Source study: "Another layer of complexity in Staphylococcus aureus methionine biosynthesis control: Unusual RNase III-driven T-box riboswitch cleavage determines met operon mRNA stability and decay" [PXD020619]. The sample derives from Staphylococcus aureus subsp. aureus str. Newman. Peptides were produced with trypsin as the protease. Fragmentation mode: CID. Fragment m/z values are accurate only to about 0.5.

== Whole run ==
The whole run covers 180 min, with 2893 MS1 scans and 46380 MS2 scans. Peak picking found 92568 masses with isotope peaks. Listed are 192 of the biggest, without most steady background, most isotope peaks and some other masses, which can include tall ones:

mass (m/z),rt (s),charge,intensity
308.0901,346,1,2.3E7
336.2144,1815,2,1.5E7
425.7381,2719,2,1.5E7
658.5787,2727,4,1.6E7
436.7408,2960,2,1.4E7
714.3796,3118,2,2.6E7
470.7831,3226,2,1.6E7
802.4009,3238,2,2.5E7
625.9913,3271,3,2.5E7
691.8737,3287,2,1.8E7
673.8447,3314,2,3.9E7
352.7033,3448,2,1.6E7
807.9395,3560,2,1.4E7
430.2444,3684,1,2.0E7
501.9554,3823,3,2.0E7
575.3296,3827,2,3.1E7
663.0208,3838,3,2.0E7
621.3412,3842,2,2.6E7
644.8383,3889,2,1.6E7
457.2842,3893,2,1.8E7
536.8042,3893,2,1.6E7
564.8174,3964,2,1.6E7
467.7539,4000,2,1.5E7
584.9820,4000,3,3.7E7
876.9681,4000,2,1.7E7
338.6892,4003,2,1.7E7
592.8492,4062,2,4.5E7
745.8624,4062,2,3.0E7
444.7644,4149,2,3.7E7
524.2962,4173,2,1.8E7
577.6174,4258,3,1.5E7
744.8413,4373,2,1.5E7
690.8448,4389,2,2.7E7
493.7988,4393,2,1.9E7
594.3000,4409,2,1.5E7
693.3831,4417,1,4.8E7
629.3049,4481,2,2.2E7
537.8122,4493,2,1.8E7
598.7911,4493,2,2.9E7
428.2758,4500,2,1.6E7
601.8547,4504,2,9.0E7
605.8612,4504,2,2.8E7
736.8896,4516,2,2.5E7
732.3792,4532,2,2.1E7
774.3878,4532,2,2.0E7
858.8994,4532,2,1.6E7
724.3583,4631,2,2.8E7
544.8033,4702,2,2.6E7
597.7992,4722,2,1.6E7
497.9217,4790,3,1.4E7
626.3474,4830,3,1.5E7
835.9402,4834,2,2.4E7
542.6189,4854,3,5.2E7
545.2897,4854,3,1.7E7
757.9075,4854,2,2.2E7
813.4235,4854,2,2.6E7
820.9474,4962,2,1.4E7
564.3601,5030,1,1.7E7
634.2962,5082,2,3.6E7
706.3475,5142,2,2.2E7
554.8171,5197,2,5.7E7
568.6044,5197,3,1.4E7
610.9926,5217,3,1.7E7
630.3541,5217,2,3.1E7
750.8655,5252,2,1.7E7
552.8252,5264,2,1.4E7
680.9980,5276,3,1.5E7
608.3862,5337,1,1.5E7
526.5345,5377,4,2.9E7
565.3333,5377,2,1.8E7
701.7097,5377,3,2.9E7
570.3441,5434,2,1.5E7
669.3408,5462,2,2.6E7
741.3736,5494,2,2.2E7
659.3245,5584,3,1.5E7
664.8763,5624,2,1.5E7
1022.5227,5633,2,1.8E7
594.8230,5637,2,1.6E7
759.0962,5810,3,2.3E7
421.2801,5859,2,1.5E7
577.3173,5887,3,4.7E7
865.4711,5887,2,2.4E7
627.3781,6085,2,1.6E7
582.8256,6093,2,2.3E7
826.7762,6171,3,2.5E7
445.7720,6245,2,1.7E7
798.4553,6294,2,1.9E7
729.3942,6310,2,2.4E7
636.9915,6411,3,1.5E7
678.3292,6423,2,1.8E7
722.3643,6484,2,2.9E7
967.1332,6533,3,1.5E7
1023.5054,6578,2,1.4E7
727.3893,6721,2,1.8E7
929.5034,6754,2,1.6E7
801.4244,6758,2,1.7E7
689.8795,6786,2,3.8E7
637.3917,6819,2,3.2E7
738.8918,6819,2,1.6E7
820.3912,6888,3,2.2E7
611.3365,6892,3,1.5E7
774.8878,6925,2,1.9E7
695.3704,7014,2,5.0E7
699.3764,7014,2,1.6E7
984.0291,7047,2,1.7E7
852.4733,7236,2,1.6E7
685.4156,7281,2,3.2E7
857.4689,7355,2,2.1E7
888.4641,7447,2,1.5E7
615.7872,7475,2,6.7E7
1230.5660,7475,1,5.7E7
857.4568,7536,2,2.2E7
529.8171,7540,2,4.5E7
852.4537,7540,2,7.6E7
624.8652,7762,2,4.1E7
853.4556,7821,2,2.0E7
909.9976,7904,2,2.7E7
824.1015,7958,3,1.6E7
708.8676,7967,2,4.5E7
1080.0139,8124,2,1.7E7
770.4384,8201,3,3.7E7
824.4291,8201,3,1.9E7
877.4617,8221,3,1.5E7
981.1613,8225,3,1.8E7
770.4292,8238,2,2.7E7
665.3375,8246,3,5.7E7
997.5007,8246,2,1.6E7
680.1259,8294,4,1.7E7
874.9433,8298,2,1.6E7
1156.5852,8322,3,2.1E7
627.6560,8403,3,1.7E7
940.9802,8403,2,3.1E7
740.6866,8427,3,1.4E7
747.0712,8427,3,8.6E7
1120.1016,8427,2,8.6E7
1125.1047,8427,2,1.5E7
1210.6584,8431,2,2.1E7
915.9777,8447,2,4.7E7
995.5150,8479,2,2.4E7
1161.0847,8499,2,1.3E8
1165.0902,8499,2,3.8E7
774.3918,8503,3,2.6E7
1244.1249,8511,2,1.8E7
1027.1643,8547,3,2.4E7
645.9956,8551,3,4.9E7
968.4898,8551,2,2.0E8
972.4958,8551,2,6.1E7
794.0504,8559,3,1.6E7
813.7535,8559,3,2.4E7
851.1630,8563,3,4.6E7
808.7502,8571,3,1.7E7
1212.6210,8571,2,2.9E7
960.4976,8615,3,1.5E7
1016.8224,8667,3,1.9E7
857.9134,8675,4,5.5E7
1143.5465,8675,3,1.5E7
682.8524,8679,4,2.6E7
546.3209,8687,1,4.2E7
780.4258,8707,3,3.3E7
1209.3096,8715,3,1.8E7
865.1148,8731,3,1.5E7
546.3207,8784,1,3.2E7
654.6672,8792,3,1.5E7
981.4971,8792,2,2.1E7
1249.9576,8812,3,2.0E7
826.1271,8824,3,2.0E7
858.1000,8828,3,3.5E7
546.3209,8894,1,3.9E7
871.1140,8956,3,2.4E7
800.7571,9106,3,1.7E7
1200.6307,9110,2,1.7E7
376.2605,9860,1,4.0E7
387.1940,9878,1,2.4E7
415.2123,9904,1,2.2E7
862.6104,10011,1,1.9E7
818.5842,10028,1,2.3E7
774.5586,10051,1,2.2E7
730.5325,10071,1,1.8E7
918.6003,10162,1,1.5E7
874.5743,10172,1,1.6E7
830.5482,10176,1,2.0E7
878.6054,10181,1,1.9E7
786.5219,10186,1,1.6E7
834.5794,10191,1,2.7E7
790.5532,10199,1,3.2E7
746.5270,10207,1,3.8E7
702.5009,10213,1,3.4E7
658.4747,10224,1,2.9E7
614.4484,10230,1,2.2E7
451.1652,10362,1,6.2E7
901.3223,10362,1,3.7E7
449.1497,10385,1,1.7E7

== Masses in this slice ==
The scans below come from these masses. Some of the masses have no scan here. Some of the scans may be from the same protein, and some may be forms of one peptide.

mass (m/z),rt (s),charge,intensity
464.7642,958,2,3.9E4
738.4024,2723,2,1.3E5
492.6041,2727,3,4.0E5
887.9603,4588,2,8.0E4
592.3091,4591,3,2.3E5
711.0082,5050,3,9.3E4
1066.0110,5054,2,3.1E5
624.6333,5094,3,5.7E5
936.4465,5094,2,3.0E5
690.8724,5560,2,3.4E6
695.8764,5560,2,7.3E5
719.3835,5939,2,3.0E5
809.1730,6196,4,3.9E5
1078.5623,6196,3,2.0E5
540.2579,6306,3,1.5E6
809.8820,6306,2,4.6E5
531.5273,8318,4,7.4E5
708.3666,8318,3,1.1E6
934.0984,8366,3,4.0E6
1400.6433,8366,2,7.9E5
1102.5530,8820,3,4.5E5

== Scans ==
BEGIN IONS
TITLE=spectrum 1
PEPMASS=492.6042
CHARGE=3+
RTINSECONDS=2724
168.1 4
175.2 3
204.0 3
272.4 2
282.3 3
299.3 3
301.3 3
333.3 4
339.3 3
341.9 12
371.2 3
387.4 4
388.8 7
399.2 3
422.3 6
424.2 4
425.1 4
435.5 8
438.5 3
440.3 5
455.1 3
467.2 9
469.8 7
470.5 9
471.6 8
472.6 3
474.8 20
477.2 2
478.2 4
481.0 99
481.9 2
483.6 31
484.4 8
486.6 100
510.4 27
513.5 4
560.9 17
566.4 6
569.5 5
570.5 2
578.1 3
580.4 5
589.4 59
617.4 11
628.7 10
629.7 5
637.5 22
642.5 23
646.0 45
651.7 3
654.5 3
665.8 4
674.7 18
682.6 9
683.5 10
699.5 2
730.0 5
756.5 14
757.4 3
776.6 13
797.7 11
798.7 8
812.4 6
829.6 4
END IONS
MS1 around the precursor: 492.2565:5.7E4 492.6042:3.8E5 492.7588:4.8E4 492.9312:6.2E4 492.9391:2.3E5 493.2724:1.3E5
Fragment assignments:
168.1,b(2)-18
175.2,y(1)
282.3,b(3)-17
299.3,b(3)
339.3,b(4)-17
341.9,b(7)-18^2
388.8,y(6)^2
440.3,b(5)-17
467.2,y(3)
486.6,prec-18^3
510.4,y(8)^2
560.9,y(9)^2
566.4,y(4)
589.4,y(10)^2
642.5,b(12)-18^2
646.0,y(11)^2
674.7,y(12)^2
682.6,b(7)-18
776.6,y(6)
797.7,b(8)
Rank 1: QGIGTSRPIVYER
Confidence in the match: 99%
Alternatives: none close

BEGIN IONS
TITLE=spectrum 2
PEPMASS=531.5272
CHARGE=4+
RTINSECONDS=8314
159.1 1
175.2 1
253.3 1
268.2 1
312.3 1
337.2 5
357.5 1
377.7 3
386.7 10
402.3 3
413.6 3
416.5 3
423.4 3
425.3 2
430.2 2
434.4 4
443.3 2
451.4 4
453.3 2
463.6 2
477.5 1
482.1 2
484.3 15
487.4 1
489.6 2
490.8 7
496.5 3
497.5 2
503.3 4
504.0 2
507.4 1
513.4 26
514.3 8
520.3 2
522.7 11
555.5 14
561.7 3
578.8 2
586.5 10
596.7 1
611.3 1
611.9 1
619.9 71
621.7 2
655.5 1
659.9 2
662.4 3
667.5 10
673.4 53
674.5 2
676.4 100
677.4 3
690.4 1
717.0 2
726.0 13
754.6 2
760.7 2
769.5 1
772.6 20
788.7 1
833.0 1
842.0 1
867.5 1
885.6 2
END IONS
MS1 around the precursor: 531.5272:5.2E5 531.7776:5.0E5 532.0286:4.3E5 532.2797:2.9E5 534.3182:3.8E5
Fragment assignments:
386.7,y(6)^2
423.4,y(3)
484.3,b(12)^3
490.8,b(8)^2
513.4,b(13)^3
555.5,b(9)^2
586.5,y(4)
619.9,b(10)^2
667.5,b(11)-18^2
673.4,y(5)
674.5,y(5)+i
676.4,b(11)^2
717.0,b(12)-18^2
726.0,b(12)^2
760.7,b(13)-18^2
772.6,y(6)
885.6,y(7)
Rank 1: HIDRDVIMEELVSYYLK
Confidence in the match: 99%
Alternatives: none close

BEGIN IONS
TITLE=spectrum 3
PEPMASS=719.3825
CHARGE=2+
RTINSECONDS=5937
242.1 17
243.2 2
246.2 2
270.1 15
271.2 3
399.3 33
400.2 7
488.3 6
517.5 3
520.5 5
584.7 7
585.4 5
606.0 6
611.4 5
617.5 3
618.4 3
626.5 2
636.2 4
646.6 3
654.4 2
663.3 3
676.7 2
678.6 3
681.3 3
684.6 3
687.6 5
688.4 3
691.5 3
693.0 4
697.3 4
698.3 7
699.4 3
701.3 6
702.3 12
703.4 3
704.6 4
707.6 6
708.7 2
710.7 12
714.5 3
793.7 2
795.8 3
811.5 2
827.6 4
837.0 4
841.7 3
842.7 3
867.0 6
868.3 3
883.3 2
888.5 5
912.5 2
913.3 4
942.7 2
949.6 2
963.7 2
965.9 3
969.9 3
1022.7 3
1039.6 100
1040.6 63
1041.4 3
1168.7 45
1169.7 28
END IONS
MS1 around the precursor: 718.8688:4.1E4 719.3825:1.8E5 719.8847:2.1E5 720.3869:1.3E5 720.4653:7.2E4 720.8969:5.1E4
Fragment assignments:
242.1,a(2)
246.2,y(2)
270.1,b(2)
399.3,b(3)
400.2,b(3)+i
488.3,y(4)
611.4,b(5)
617.5,y(5)
710.7,prec-18^2
714.5,y(6)
827.6,y(7)
1022.7,y(9)-17
1039.6,y(9)
1040.6,y(9)+i
1168.7,y(10)
1169.7,y(10)+i
Rank 1: (+57.02)-VIEPDLPELEAR
Confidence in the match: 65%
Alternatives: none close

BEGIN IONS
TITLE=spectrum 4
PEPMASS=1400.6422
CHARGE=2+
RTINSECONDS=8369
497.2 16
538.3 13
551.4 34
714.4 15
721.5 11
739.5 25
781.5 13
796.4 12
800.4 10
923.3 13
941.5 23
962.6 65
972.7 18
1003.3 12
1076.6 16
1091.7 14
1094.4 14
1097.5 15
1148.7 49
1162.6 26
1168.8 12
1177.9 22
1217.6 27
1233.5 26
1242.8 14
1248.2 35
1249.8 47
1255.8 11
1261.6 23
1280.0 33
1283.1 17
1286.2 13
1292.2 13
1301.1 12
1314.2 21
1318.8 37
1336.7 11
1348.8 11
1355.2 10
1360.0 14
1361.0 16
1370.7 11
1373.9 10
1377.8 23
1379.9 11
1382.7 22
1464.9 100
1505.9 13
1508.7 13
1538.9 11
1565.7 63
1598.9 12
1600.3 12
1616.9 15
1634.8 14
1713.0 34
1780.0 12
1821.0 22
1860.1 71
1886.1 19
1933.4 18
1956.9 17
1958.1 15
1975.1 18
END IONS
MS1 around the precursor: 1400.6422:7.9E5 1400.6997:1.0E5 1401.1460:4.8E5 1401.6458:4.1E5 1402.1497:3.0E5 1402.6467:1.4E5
Fragment assignments:
551.4,y(5)
714.4,y(6)
721.5,b(6)-18
739.5,b(6)
923.3,b(8)-18
941.5,b(8)
962.6,y(8)
1091.7,y(9)
1148.7,y(10)
1217.6,b(10)-18
1249.8,y(11)
1280.0,y(22)^2
1292.2,b(22)^2
1318.8,b(11)-18
1336.7,b(11)
1377.8,y(12)
1464.9,y(13)
1565.7,y(14)
1634.8,b(14)-18
1713.0,y(15)
1821.0,b(16)-18
1860.1,y(16)
1975.1,y(17)
Rank 1: ELGEYFSDFFTSQTGETFYPHVAK
Confidence in the match: 99%
Alternatives: none close

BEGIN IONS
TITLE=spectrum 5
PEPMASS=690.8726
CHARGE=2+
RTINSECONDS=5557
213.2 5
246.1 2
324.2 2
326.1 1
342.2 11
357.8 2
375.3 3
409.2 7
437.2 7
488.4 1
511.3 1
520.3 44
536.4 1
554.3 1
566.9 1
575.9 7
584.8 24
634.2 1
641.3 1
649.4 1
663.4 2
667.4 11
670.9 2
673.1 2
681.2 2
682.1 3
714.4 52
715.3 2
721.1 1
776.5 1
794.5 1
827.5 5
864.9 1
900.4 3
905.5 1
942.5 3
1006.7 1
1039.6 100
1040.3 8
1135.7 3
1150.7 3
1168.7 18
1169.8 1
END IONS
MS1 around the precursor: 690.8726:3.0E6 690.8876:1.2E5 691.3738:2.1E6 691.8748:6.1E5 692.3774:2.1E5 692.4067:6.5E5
Fragment assignments:
213.2,b(2)
246.1,y(2)
324.2,b(3)-18
342.2,b(3)
375.3,y(3)
520.3,y(9)^2
554.3,b(5)
575.9,y(10)-18^2
584.8,y(10)^2
649.4,b(6)-18
667.4,b(6)
682.1,prec-18^2
714.4,y(6)
715.3,y(6)+i
827.5,y(7)
942.5,y(8)
1039.6,y(9)
1135.7,b(10)
1150.7,y(10)-18
1168.7,y(10)
1169.8,y(10)+i
Rank 1: VIEPDLPELEAR
Confidence in the match: 99%
Alternatives: none close

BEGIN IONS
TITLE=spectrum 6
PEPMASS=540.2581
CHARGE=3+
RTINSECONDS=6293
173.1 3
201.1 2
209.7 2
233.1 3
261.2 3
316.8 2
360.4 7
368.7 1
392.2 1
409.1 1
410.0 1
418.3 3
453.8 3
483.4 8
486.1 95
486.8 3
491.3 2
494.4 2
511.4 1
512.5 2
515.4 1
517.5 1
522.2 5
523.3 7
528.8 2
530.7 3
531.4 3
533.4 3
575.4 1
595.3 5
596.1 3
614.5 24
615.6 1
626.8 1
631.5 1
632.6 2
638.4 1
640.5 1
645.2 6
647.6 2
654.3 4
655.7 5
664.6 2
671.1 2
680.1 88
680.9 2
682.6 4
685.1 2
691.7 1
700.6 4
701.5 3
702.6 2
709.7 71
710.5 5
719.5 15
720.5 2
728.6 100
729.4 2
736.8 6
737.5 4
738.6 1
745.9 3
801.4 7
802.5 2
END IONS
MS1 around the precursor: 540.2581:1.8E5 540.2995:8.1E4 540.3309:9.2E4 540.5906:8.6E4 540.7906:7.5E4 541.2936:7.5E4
Fragment assignments:
261.2,b(2)
360.4,y(6)^2
418.3,y(3)
483.4,y(8)^2
486.1,y(12)^3
533.4,y(4)
614.5,y(10)^2
654.3,b(5)
680.1,y(11)^2
719.5,y(6) or y(12)-18^2
728.6,y(12)^2
801.4,b(6)
802.5,b(6)+i
Rank 1: YPMFDFVSVDRDK
Confidence in the match: 99%
Alternatives: none close

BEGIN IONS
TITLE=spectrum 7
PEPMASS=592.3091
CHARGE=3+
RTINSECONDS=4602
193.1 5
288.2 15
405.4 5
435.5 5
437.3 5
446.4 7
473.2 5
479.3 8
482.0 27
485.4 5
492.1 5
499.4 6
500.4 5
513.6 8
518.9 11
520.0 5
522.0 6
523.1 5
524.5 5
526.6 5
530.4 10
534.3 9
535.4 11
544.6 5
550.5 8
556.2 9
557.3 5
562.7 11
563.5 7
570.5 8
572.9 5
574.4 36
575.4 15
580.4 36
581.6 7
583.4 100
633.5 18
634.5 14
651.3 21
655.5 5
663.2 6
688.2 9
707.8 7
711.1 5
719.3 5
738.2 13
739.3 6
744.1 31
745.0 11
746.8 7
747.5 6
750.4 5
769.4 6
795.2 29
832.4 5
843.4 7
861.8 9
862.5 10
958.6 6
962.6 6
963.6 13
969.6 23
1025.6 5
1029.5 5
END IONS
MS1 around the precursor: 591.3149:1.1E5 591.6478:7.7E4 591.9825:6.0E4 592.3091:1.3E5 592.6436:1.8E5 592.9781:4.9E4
Fragment assignments:
530.4,y(14)^3
562.7,b(10)^2
580.4,y(5)
633.5,y(6)-18
651.3,y(6)
738.2,y(13)^2 or b(7)
750.4,y(7)
795.2,y(14)^2
1025.6,b(9)
Rank 1: SVNPPKDTWVAFATNK
Confidence in the match: 90%
Alternatives: none close

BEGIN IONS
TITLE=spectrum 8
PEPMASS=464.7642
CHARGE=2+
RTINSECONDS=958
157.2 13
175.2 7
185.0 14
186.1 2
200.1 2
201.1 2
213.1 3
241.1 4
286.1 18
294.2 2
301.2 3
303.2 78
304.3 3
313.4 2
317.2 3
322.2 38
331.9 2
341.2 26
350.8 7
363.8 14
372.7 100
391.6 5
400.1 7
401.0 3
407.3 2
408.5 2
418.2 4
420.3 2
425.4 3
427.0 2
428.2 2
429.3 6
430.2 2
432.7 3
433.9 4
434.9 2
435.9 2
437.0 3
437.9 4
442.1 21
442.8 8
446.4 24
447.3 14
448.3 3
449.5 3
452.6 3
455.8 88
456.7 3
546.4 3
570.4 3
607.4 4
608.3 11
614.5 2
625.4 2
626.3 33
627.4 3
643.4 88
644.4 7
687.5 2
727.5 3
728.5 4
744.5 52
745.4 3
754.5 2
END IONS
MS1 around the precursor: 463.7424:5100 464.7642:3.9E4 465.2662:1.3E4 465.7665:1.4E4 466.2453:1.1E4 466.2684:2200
Fragment assignments:
157.2,a(2) or y(1)-18
175.2,y(1)
185.0,b(2)
286.1,b(3)
303.2,y(2)
322.2,y(5)^2
363.8,y(6)-18^2
372.7,y(6)^2
418.2,y(3)
455.8,prec-18^2
546.4,y(4)
608.3,b(6)-18
625.4,y(5)-18
626.3,b(6)
627.4,b(6)+i
643.4,y(5)
644.4,y(5)+i
744.5,y(6)
745.4,y(6)+i
754.5,b(7)
Rank 1: AITPQDKR
Confidence in the match: 99%
Alternatives: none close

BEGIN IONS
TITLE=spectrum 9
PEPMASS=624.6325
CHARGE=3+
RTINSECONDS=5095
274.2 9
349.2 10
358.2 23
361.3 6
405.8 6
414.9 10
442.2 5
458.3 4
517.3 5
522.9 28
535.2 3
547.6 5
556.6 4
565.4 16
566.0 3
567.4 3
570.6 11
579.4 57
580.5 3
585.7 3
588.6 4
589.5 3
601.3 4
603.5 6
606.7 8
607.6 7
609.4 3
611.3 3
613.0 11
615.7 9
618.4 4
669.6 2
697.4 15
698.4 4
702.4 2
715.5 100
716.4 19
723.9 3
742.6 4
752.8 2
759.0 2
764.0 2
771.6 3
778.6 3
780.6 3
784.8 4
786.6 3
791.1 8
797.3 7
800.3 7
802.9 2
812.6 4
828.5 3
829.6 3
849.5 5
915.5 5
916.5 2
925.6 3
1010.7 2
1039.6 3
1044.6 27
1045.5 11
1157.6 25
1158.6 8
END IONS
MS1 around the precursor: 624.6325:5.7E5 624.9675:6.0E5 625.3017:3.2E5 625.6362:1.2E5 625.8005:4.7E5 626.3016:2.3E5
Fragment assignments:
274.2,y(2)
358.2,y(6)^2
361.3,b(3)
414.9,y(7)^2
458.3,b(7)^2
517.3,y(4)
522.9,b(8)^2
570.6,b(9)-18^2
579.4,b(9)^2
618.4,y(5)
697.4,y(6)-18
715.5,y(6)
716.4,y(6)+i
742.6,b(12)^2
828.5,y(7)
849.5,b(14)^2
915.5,b(7)
916.5,b(7)+i
1044.6,b(8)
1045.5,b(8)+i
1157.6,b(9)
1158.6,b(9)+i
Rank 1: TMKFDYEELPTQDVR
Confidence in the match: 99%
Alternatives: none close

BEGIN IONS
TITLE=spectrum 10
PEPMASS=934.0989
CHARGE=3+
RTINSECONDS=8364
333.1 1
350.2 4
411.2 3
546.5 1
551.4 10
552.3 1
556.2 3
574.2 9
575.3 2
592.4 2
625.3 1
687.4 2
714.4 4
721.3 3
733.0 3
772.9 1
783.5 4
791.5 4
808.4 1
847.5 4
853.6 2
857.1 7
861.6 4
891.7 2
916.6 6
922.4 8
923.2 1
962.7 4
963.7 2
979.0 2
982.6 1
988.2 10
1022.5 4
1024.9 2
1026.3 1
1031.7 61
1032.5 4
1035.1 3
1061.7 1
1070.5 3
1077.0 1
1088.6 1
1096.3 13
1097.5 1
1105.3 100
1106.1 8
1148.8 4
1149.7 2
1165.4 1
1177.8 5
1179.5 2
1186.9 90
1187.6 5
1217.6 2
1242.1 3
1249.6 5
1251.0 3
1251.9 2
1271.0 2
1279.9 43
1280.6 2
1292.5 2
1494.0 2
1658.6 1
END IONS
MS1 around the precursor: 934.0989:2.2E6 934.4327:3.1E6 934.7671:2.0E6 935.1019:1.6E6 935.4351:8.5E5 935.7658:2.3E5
The same neutral mass as scan 4, at another charge and at about the same time. The peaks in common include scan 4's y(5), y(6), y(8), y(10), y(11) and y(22)^2.
Fragment assignments:
411.2,b(4)-18
551.4,y(5)
552.3,y(5)+i
574.2,b(5)-18
575.3,b(5)-18+i
714.4,y(6)
721.3,b(6)-18
733.0,y(13)^2
783.5,y(14)^2
857.1,y(15)^2
861.6,y(7)
922.4,y(16)-17^2
962.7,y(8)
963.7,y(8)+i
988.2,y(17)^2
1022.5,y(18)-18^2
1031.7,y(18)^2
1035.1,b(18)-18^2
1070.5,b(9)-18
1096.3,y(19)-18^2
1105.3,y(19)^2
1148.8,y(10)
1149.7,y(10)+i
1177.8,y(20)-18^2
1186.9,y(20)^2
1217.6,b(10)-18
1242.1,y(21)-18^2
1249.6,y(11)
1279.9,y(22)^2
Rank 1: ELGEYFSDFFTSQTGETFYPHVAK
Confidence in the match: 99%
Alternatives: none close

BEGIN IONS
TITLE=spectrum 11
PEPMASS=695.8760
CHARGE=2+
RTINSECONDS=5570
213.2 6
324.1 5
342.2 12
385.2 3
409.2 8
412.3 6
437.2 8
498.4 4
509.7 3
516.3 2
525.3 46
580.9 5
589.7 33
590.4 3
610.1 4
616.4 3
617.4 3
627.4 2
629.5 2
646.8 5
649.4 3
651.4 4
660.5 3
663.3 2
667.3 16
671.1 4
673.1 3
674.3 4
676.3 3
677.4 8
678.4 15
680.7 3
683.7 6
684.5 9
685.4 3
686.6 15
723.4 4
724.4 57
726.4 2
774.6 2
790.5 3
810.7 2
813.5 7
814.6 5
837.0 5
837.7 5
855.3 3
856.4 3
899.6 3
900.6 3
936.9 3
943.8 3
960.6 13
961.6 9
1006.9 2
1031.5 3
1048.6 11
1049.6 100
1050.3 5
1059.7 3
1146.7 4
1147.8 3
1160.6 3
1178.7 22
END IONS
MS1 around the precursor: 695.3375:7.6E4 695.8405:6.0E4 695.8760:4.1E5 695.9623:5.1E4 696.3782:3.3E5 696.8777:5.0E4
Relative to scan 5, this peptide measures about 10.01 Da heavier. The peaks in common include that scan's b(2), b(3) and b(6). Shifted by that mass, divided by the ion's charge: scan 5's y(3) to 385.2, y(6) to 724.4, y(9) to 1049.6, y(9)^2 to 525.3, y(10) to 1178.7.
Fragment assignments:
213.2,b(2)
342.2,b(3)
385.2,y(3)
498.4,y(4)
525.3,y(9)^2
589.7,y(10)^2
627.4,y(5)
649.4,b(6)-18
667.3,b(6)
686.6,prec-18^2
724.4,y(6)
1031.5,y(9)-18
1049.6,y(9)
1160.6,y(10)-18
1178.7,y(10)
Rank 1: VIEPDLPELEAR(+10.01)
Confidence in the match: 99%
Alternatives: none close

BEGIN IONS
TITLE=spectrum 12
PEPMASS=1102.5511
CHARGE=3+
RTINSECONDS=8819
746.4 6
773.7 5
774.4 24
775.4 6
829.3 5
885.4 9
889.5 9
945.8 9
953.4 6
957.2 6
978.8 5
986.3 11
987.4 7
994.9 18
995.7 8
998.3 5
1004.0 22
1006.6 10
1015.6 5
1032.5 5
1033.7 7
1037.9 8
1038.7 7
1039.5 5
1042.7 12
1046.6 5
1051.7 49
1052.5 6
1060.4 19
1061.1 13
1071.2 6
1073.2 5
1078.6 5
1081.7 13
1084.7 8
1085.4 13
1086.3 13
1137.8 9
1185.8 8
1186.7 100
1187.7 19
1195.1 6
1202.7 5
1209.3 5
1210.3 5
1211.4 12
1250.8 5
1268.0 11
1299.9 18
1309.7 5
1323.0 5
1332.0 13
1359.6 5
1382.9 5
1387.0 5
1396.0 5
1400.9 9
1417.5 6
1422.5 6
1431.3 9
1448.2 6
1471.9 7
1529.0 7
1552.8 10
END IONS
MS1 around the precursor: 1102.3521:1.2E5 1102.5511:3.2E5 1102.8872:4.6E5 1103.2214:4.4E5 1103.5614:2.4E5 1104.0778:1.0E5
Fragment assignments:
774.4,y(6)
775.4,y(6)+i
885.4,b(8)
889.5,y(7) or b(15)^2
994.9,b(18)-18^2
1004.0,b(18)^2
1006.6,y(18)^2
1032.5,b(9)
1051.7,b(19)-18^2
1060.4,b(19)^2
1081.7,y(9)-18
1137.8,y(20)^2
1186.7,y(10)
1187.7,y(10)+i
1209.3,b(22)^2
1211.4,y(21)^2
1268.0,y(22)^2
1299.9,y(11)
1332.0,y(23)^2
1396.0,y(24)^2
1400.9,y(12)
1431.3,y(25)^2
1448.2,b(26)^2
1471.9,y(13)
1529.0,y(14)
Rank 1: DESLAQQLFDFHNMTGATLSPIDSYLLLR(+10.01)
Confidence in the match: 99%
Alternatives: none close

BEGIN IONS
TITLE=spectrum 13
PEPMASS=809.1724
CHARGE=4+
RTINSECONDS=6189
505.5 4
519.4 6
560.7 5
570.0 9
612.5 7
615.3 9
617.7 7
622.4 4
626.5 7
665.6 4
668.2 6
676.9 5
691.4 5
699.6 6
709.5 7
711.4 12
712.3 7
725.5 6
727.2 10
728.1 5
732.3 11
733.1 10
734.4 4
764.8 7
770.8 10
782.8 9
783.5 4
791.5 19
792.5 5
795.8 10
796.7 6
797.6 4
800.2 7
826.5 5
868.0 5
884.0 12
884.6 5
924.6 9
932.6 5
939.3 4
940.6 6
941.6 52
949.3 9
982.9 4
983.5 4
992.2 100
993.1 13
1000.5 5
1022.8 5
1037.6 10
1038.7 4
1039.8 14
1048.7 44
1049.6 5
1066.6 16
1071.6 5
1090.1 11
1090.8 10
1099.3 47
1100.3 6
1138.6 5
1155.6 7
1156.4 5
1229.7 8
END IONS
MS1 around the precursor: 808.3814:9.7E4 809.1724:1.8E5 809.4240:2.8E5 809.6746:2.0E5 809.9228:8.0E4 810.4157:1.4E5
Fragment assignments:
570.0,b(10)^2
612.5,b(5)
725.5,b(6)
770.8,y(22)^3
884.0,y(17)^2
924.6,b(8)
940.6,y(8)
941.6,y(18)^2
949.3,b(27)^3
992.2,y(19)^2
1037.6,y(9) or b(9)
1048.7,y(20)^2
1090.1,b(21)-18^2 or y(21)-18^2
1099.3,y(21)^2 or b(21)^2
1138.6,b(10)
1155.6,y(22)^2
Rank 1: MK(+8.01)DTQLAQITLTDDSTGAIANPIHLSTAYK(+8.01)
Confidence in the match: 99%
Alternatives: none close

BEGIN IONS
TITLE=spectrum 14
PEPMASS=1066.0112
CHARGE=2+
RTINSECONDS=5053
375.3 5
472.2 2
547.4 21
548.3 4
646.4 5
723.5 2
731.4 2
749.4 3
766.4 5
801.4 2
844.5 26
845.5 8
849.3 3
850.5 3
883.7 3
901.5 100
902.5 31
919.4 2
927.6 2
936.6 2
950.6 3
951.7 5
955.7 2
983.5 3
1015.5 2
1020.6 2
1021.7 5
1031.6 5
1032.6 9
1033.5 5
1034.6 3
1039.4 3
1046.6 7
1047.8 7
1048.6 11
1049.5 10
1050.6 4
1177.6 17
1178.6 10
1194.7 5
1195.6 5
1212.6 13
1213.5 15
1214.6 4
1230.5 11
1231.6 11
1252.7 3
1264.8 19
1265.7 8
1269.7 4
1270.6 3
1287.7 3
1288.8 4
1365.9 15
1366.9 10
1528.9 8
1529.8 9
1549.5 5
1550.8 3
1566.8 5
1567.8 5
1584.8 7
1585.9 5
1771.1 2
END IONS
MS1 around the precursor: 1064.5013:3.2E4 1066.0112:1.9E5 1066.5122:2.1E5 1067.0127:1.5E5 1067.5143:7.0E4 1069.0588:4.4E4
Fragment assignments:
375.3,y(3)
547.4,y(5)
548.3,y(5)+i
646.4,y(6)
749.4,b(6)-17
766.4,b(6)
844.5,y(8)
845.5,y(8)+i
849.3,b(7)-18
850.5,b(7)-17
883.7,y(9)-18
901.5,y(9)
902.5,y(9)+i
936.6,b(8)-18
1046.6,y(10)-18
1177.6,y(11)
1178.6,y(11)+i
1212.6,b(10)-18
1213.5,b(10)-17
1214.6,b(10)-17+i
1230.5,b(10)
1264.8,y(12)
1265.7,y(12)+i
1269.7,b(11)-18
1287.7,b(11)
1365.9,y(13)
1366.9,y(13)+i
1528.9,y(14)
1529.8,y(14)+i
1566.8,b(14)-18
1584.8,b(14)
1585.9,b(14)+i
Rank 1: MTQNQYTSLYGPTVGDSIR
Confidence in the match: 99%
Alternatives: none close

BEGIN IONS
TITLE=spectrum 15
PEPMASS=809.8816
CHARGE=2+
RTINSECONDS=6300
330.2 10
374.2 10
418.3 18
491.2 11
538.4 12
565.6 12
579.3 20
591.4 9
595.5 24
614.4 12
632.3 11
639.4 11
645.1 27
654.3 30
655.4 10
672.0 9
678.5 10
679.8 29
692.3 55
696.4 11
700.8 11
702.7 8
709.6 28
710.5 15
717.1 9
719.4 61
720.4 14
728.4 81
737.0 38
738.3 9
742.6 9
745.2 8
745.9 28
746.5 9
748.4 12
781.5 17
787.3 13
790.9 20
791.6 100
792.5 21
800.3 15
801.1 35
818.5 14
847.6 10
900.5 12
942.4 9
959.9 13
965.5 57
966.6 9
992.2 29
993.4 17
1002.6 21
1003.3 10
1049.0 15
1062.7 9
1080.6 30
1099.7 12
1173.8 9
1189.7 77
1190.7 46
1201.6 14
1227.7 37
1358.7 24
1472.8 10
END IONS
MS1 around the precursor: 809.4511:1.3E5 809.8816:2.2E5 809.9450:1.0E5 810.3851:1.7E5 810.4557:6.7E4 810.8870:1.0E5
The same neutral mass as scan 6, in a different charge state and at about the same time. Recurring here: that scan's b(5), y(3) and y(12)^2.
Fragment assignments:
374.2,b(3)-18
418.3,y(3)
614.4,y(5)-18 or y(10)^2
632.3,y(5)
654.3,b(5)
655.4,b(5)+i
719.4,y(6)
720.4,y(6)+i
728.4,y(12)^2
737.0,b(12)^2
801.1,prec-18^2
818.5,y(7)
900.5,b(7)
965.5,y(8)
966.6,y(8)+i
1080.6,y(9)
1201.6,b(10)
1227.7,y(10)
1358.7,y(11)
1472.8,b(12)
Rank 1: YPMFDFVSVDRDK
Confidence in the match: 99%
Alternatives: none close

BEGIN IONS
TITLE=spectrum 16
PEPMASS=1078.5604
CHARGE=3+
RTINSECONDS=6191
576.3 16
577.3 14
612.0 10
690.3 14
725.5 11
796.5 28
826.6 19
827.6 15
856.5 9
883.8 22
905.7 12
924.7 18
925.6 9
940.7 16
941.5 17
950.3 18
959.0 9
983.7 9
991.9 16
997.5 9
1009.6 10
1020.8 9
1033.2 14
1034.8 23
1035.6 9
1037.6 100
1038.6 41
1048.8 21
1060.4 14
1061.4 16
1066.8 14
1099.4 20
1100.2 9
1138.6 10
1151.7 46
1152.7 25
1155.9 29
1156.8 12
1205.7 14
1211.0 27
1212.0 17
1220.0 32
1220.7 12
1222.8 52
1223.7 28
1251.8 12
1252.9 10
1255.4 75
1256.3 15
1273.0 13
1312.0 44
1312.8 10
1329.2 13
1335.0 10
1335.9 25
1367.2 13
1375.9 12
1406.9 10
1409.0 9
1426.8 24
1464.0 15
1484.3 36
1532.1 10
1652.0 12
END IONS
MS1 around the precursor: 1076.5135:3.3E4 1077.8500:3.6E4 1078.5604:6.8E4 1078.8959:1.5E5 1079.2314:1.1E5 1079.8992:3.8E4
The same neutral mass as scan 13, at another charge and at about the same time. Recurring here: scan 13's b(6), b(8), b(10), y(8), y(20)^2 and y(22)^2.
Fragment assignments:
612.0,y(11)^2
690.3,y(6)
725.5,b(6)
796.5,b(7)
826.6,y(16)^2 or b(15)-18^2
827.6,y(7)
905.7,b(17)-18^2
924.7,b(8)
925.6,b(8)+i
940.7,y(8)
950.3,b(18)^2
1009.6,a(9)
1033.2,b(20)-18^2
1037.6,y(9) or b(9)
1048.8,y(20)^2
1099.4,y(21)^2 or b(21)^2
1138.6,b(10)
1151.7,y(10)
1152.7,y(10)+i
1155.9,y(22)^2
1205.7,y(11)-17
1220.0,y(23)^2
1222.8,y(11)
1223.7,y(11)+i
1251.8,b(11)
1252.9,b(11)+i
1255.4,y(24)^2
1273.0,b(24)^2
1312.0,y(25)^2
1329.2,b(25)^2
1335.9,y(12)
1375.9,y(26)^2
1406.9,y(13)
1464.0,y(14)
1652.0,y(16)
Rank 1: MK(+8.01)DTQLAQITLTDDSTGAIANPIHLSTAYK(+8.01)
Confidence in the match: 99%
Alternatives: none close

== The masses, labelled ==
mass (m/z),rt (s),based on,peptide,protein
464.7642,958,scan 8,AITPQDKR,NWMN_0972 (or a close relative)
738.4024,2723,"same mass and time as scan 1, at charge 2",QGIGTSRPIVYER,sspC
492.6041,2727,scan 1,QGIGTSRPIVYER,sspC
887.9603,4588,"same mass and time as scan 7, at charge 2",SVNPPKDTWVAFATNK,NWMN_0972
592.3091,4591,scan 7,SVNPPKDTWVAFATNK,NWMN_0972
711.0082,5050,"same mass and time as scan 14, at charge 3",MTQNQYTSLYGPTVGDSIR,ureC
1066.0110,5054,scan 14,MTQNQYTSLYGPTVGDSIR,ureC
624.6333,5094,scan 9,TMKFDYEELPTQDVR,NWMN_1518
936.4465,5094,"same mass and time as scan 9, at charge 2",TMKFDYEELPTQDVR,NWMN_1518
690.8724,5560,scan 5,VIEPDLPELEAR,Thioredoxin homolog (A0A0H3K931)
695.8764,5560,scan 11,VIEPDLPELEAR(+10.01),Thioredoxin homolog (A0A0H3K931)
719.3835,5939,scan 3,(+57.02)-VIEPDLPELEAR (uncertain),"Thioredoxin homolog (A0A0H3K931), if the peptide is right"
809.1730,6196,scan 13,MK(+8.01)DTQLAQITLTDDSTGAIANPIHLSTAYK(+8.01),homocysteine desulfhydrase (A0A0H3KEB2)
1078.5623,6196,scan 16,MK(+8.01)DTQLAQITLTDDSTGAIANPIHLSTAYK(+8.01),homocysteine desulfhydrase (A0A0H3KEB2)
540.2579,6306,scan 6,YPMFDFVSVDRDK,Thioredoxin homolog (A0A0H3K931)
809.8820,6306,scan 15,YPMFDFVSVDRDK,Thioredoxin homolog (A0A0H3K931)
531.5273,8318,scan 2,HIDRDVIMEELVSYYLK,NWMN_1518
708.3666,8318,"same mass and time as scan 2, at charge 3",HIDRDVIMEELVSYYLK,NWMN_1518
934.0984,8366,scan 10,ELGEYFSDFFTSQTGETFYPHVAK,NWMN_0972 (or a close relative)
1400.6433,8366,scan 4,ELGEYFSDFFTSQTGETFYPHVAK,NWMN_0972 (or a close relative)
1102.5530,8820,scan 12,DESLAQQLFDFHNMTGATLSPIDSYLLLR(+10.01),homocysteine desulfhydrase (A0A0H3KEB2)

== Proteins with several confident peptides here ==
- Scans 2 and 9: 2 peptides of UPF0297 protein NWMN_1518 (NWMN_1518, A6QHF8). These scans cover residues 7-21 and 66-82 of its 86 residues.
- Scans 4, 7, 8 and 10: 3 peptides of UPF0637 protein NWMN_0972 (NWMN_0972, A6QFW2). These scans cover residues 36-59, 64-79 and 173-180 of its 204 residues. 2 of the peptides could also come from a close relative.
- Scans 5, 6, 11 and 15: 2 peptides of Thioredoxin homolog (NWMN_1637, A0A0H3K931). These scans cover residues 32-56 of its 103 residues. Scan 3 may belong here too.
- Scans 12, 13 and 16: 2 peptides of homocysteine desulfhydrase (NWMN_0351, A0A0H3KEB2). These scans cover residues 1-30 and 210-238 of its 367 residues.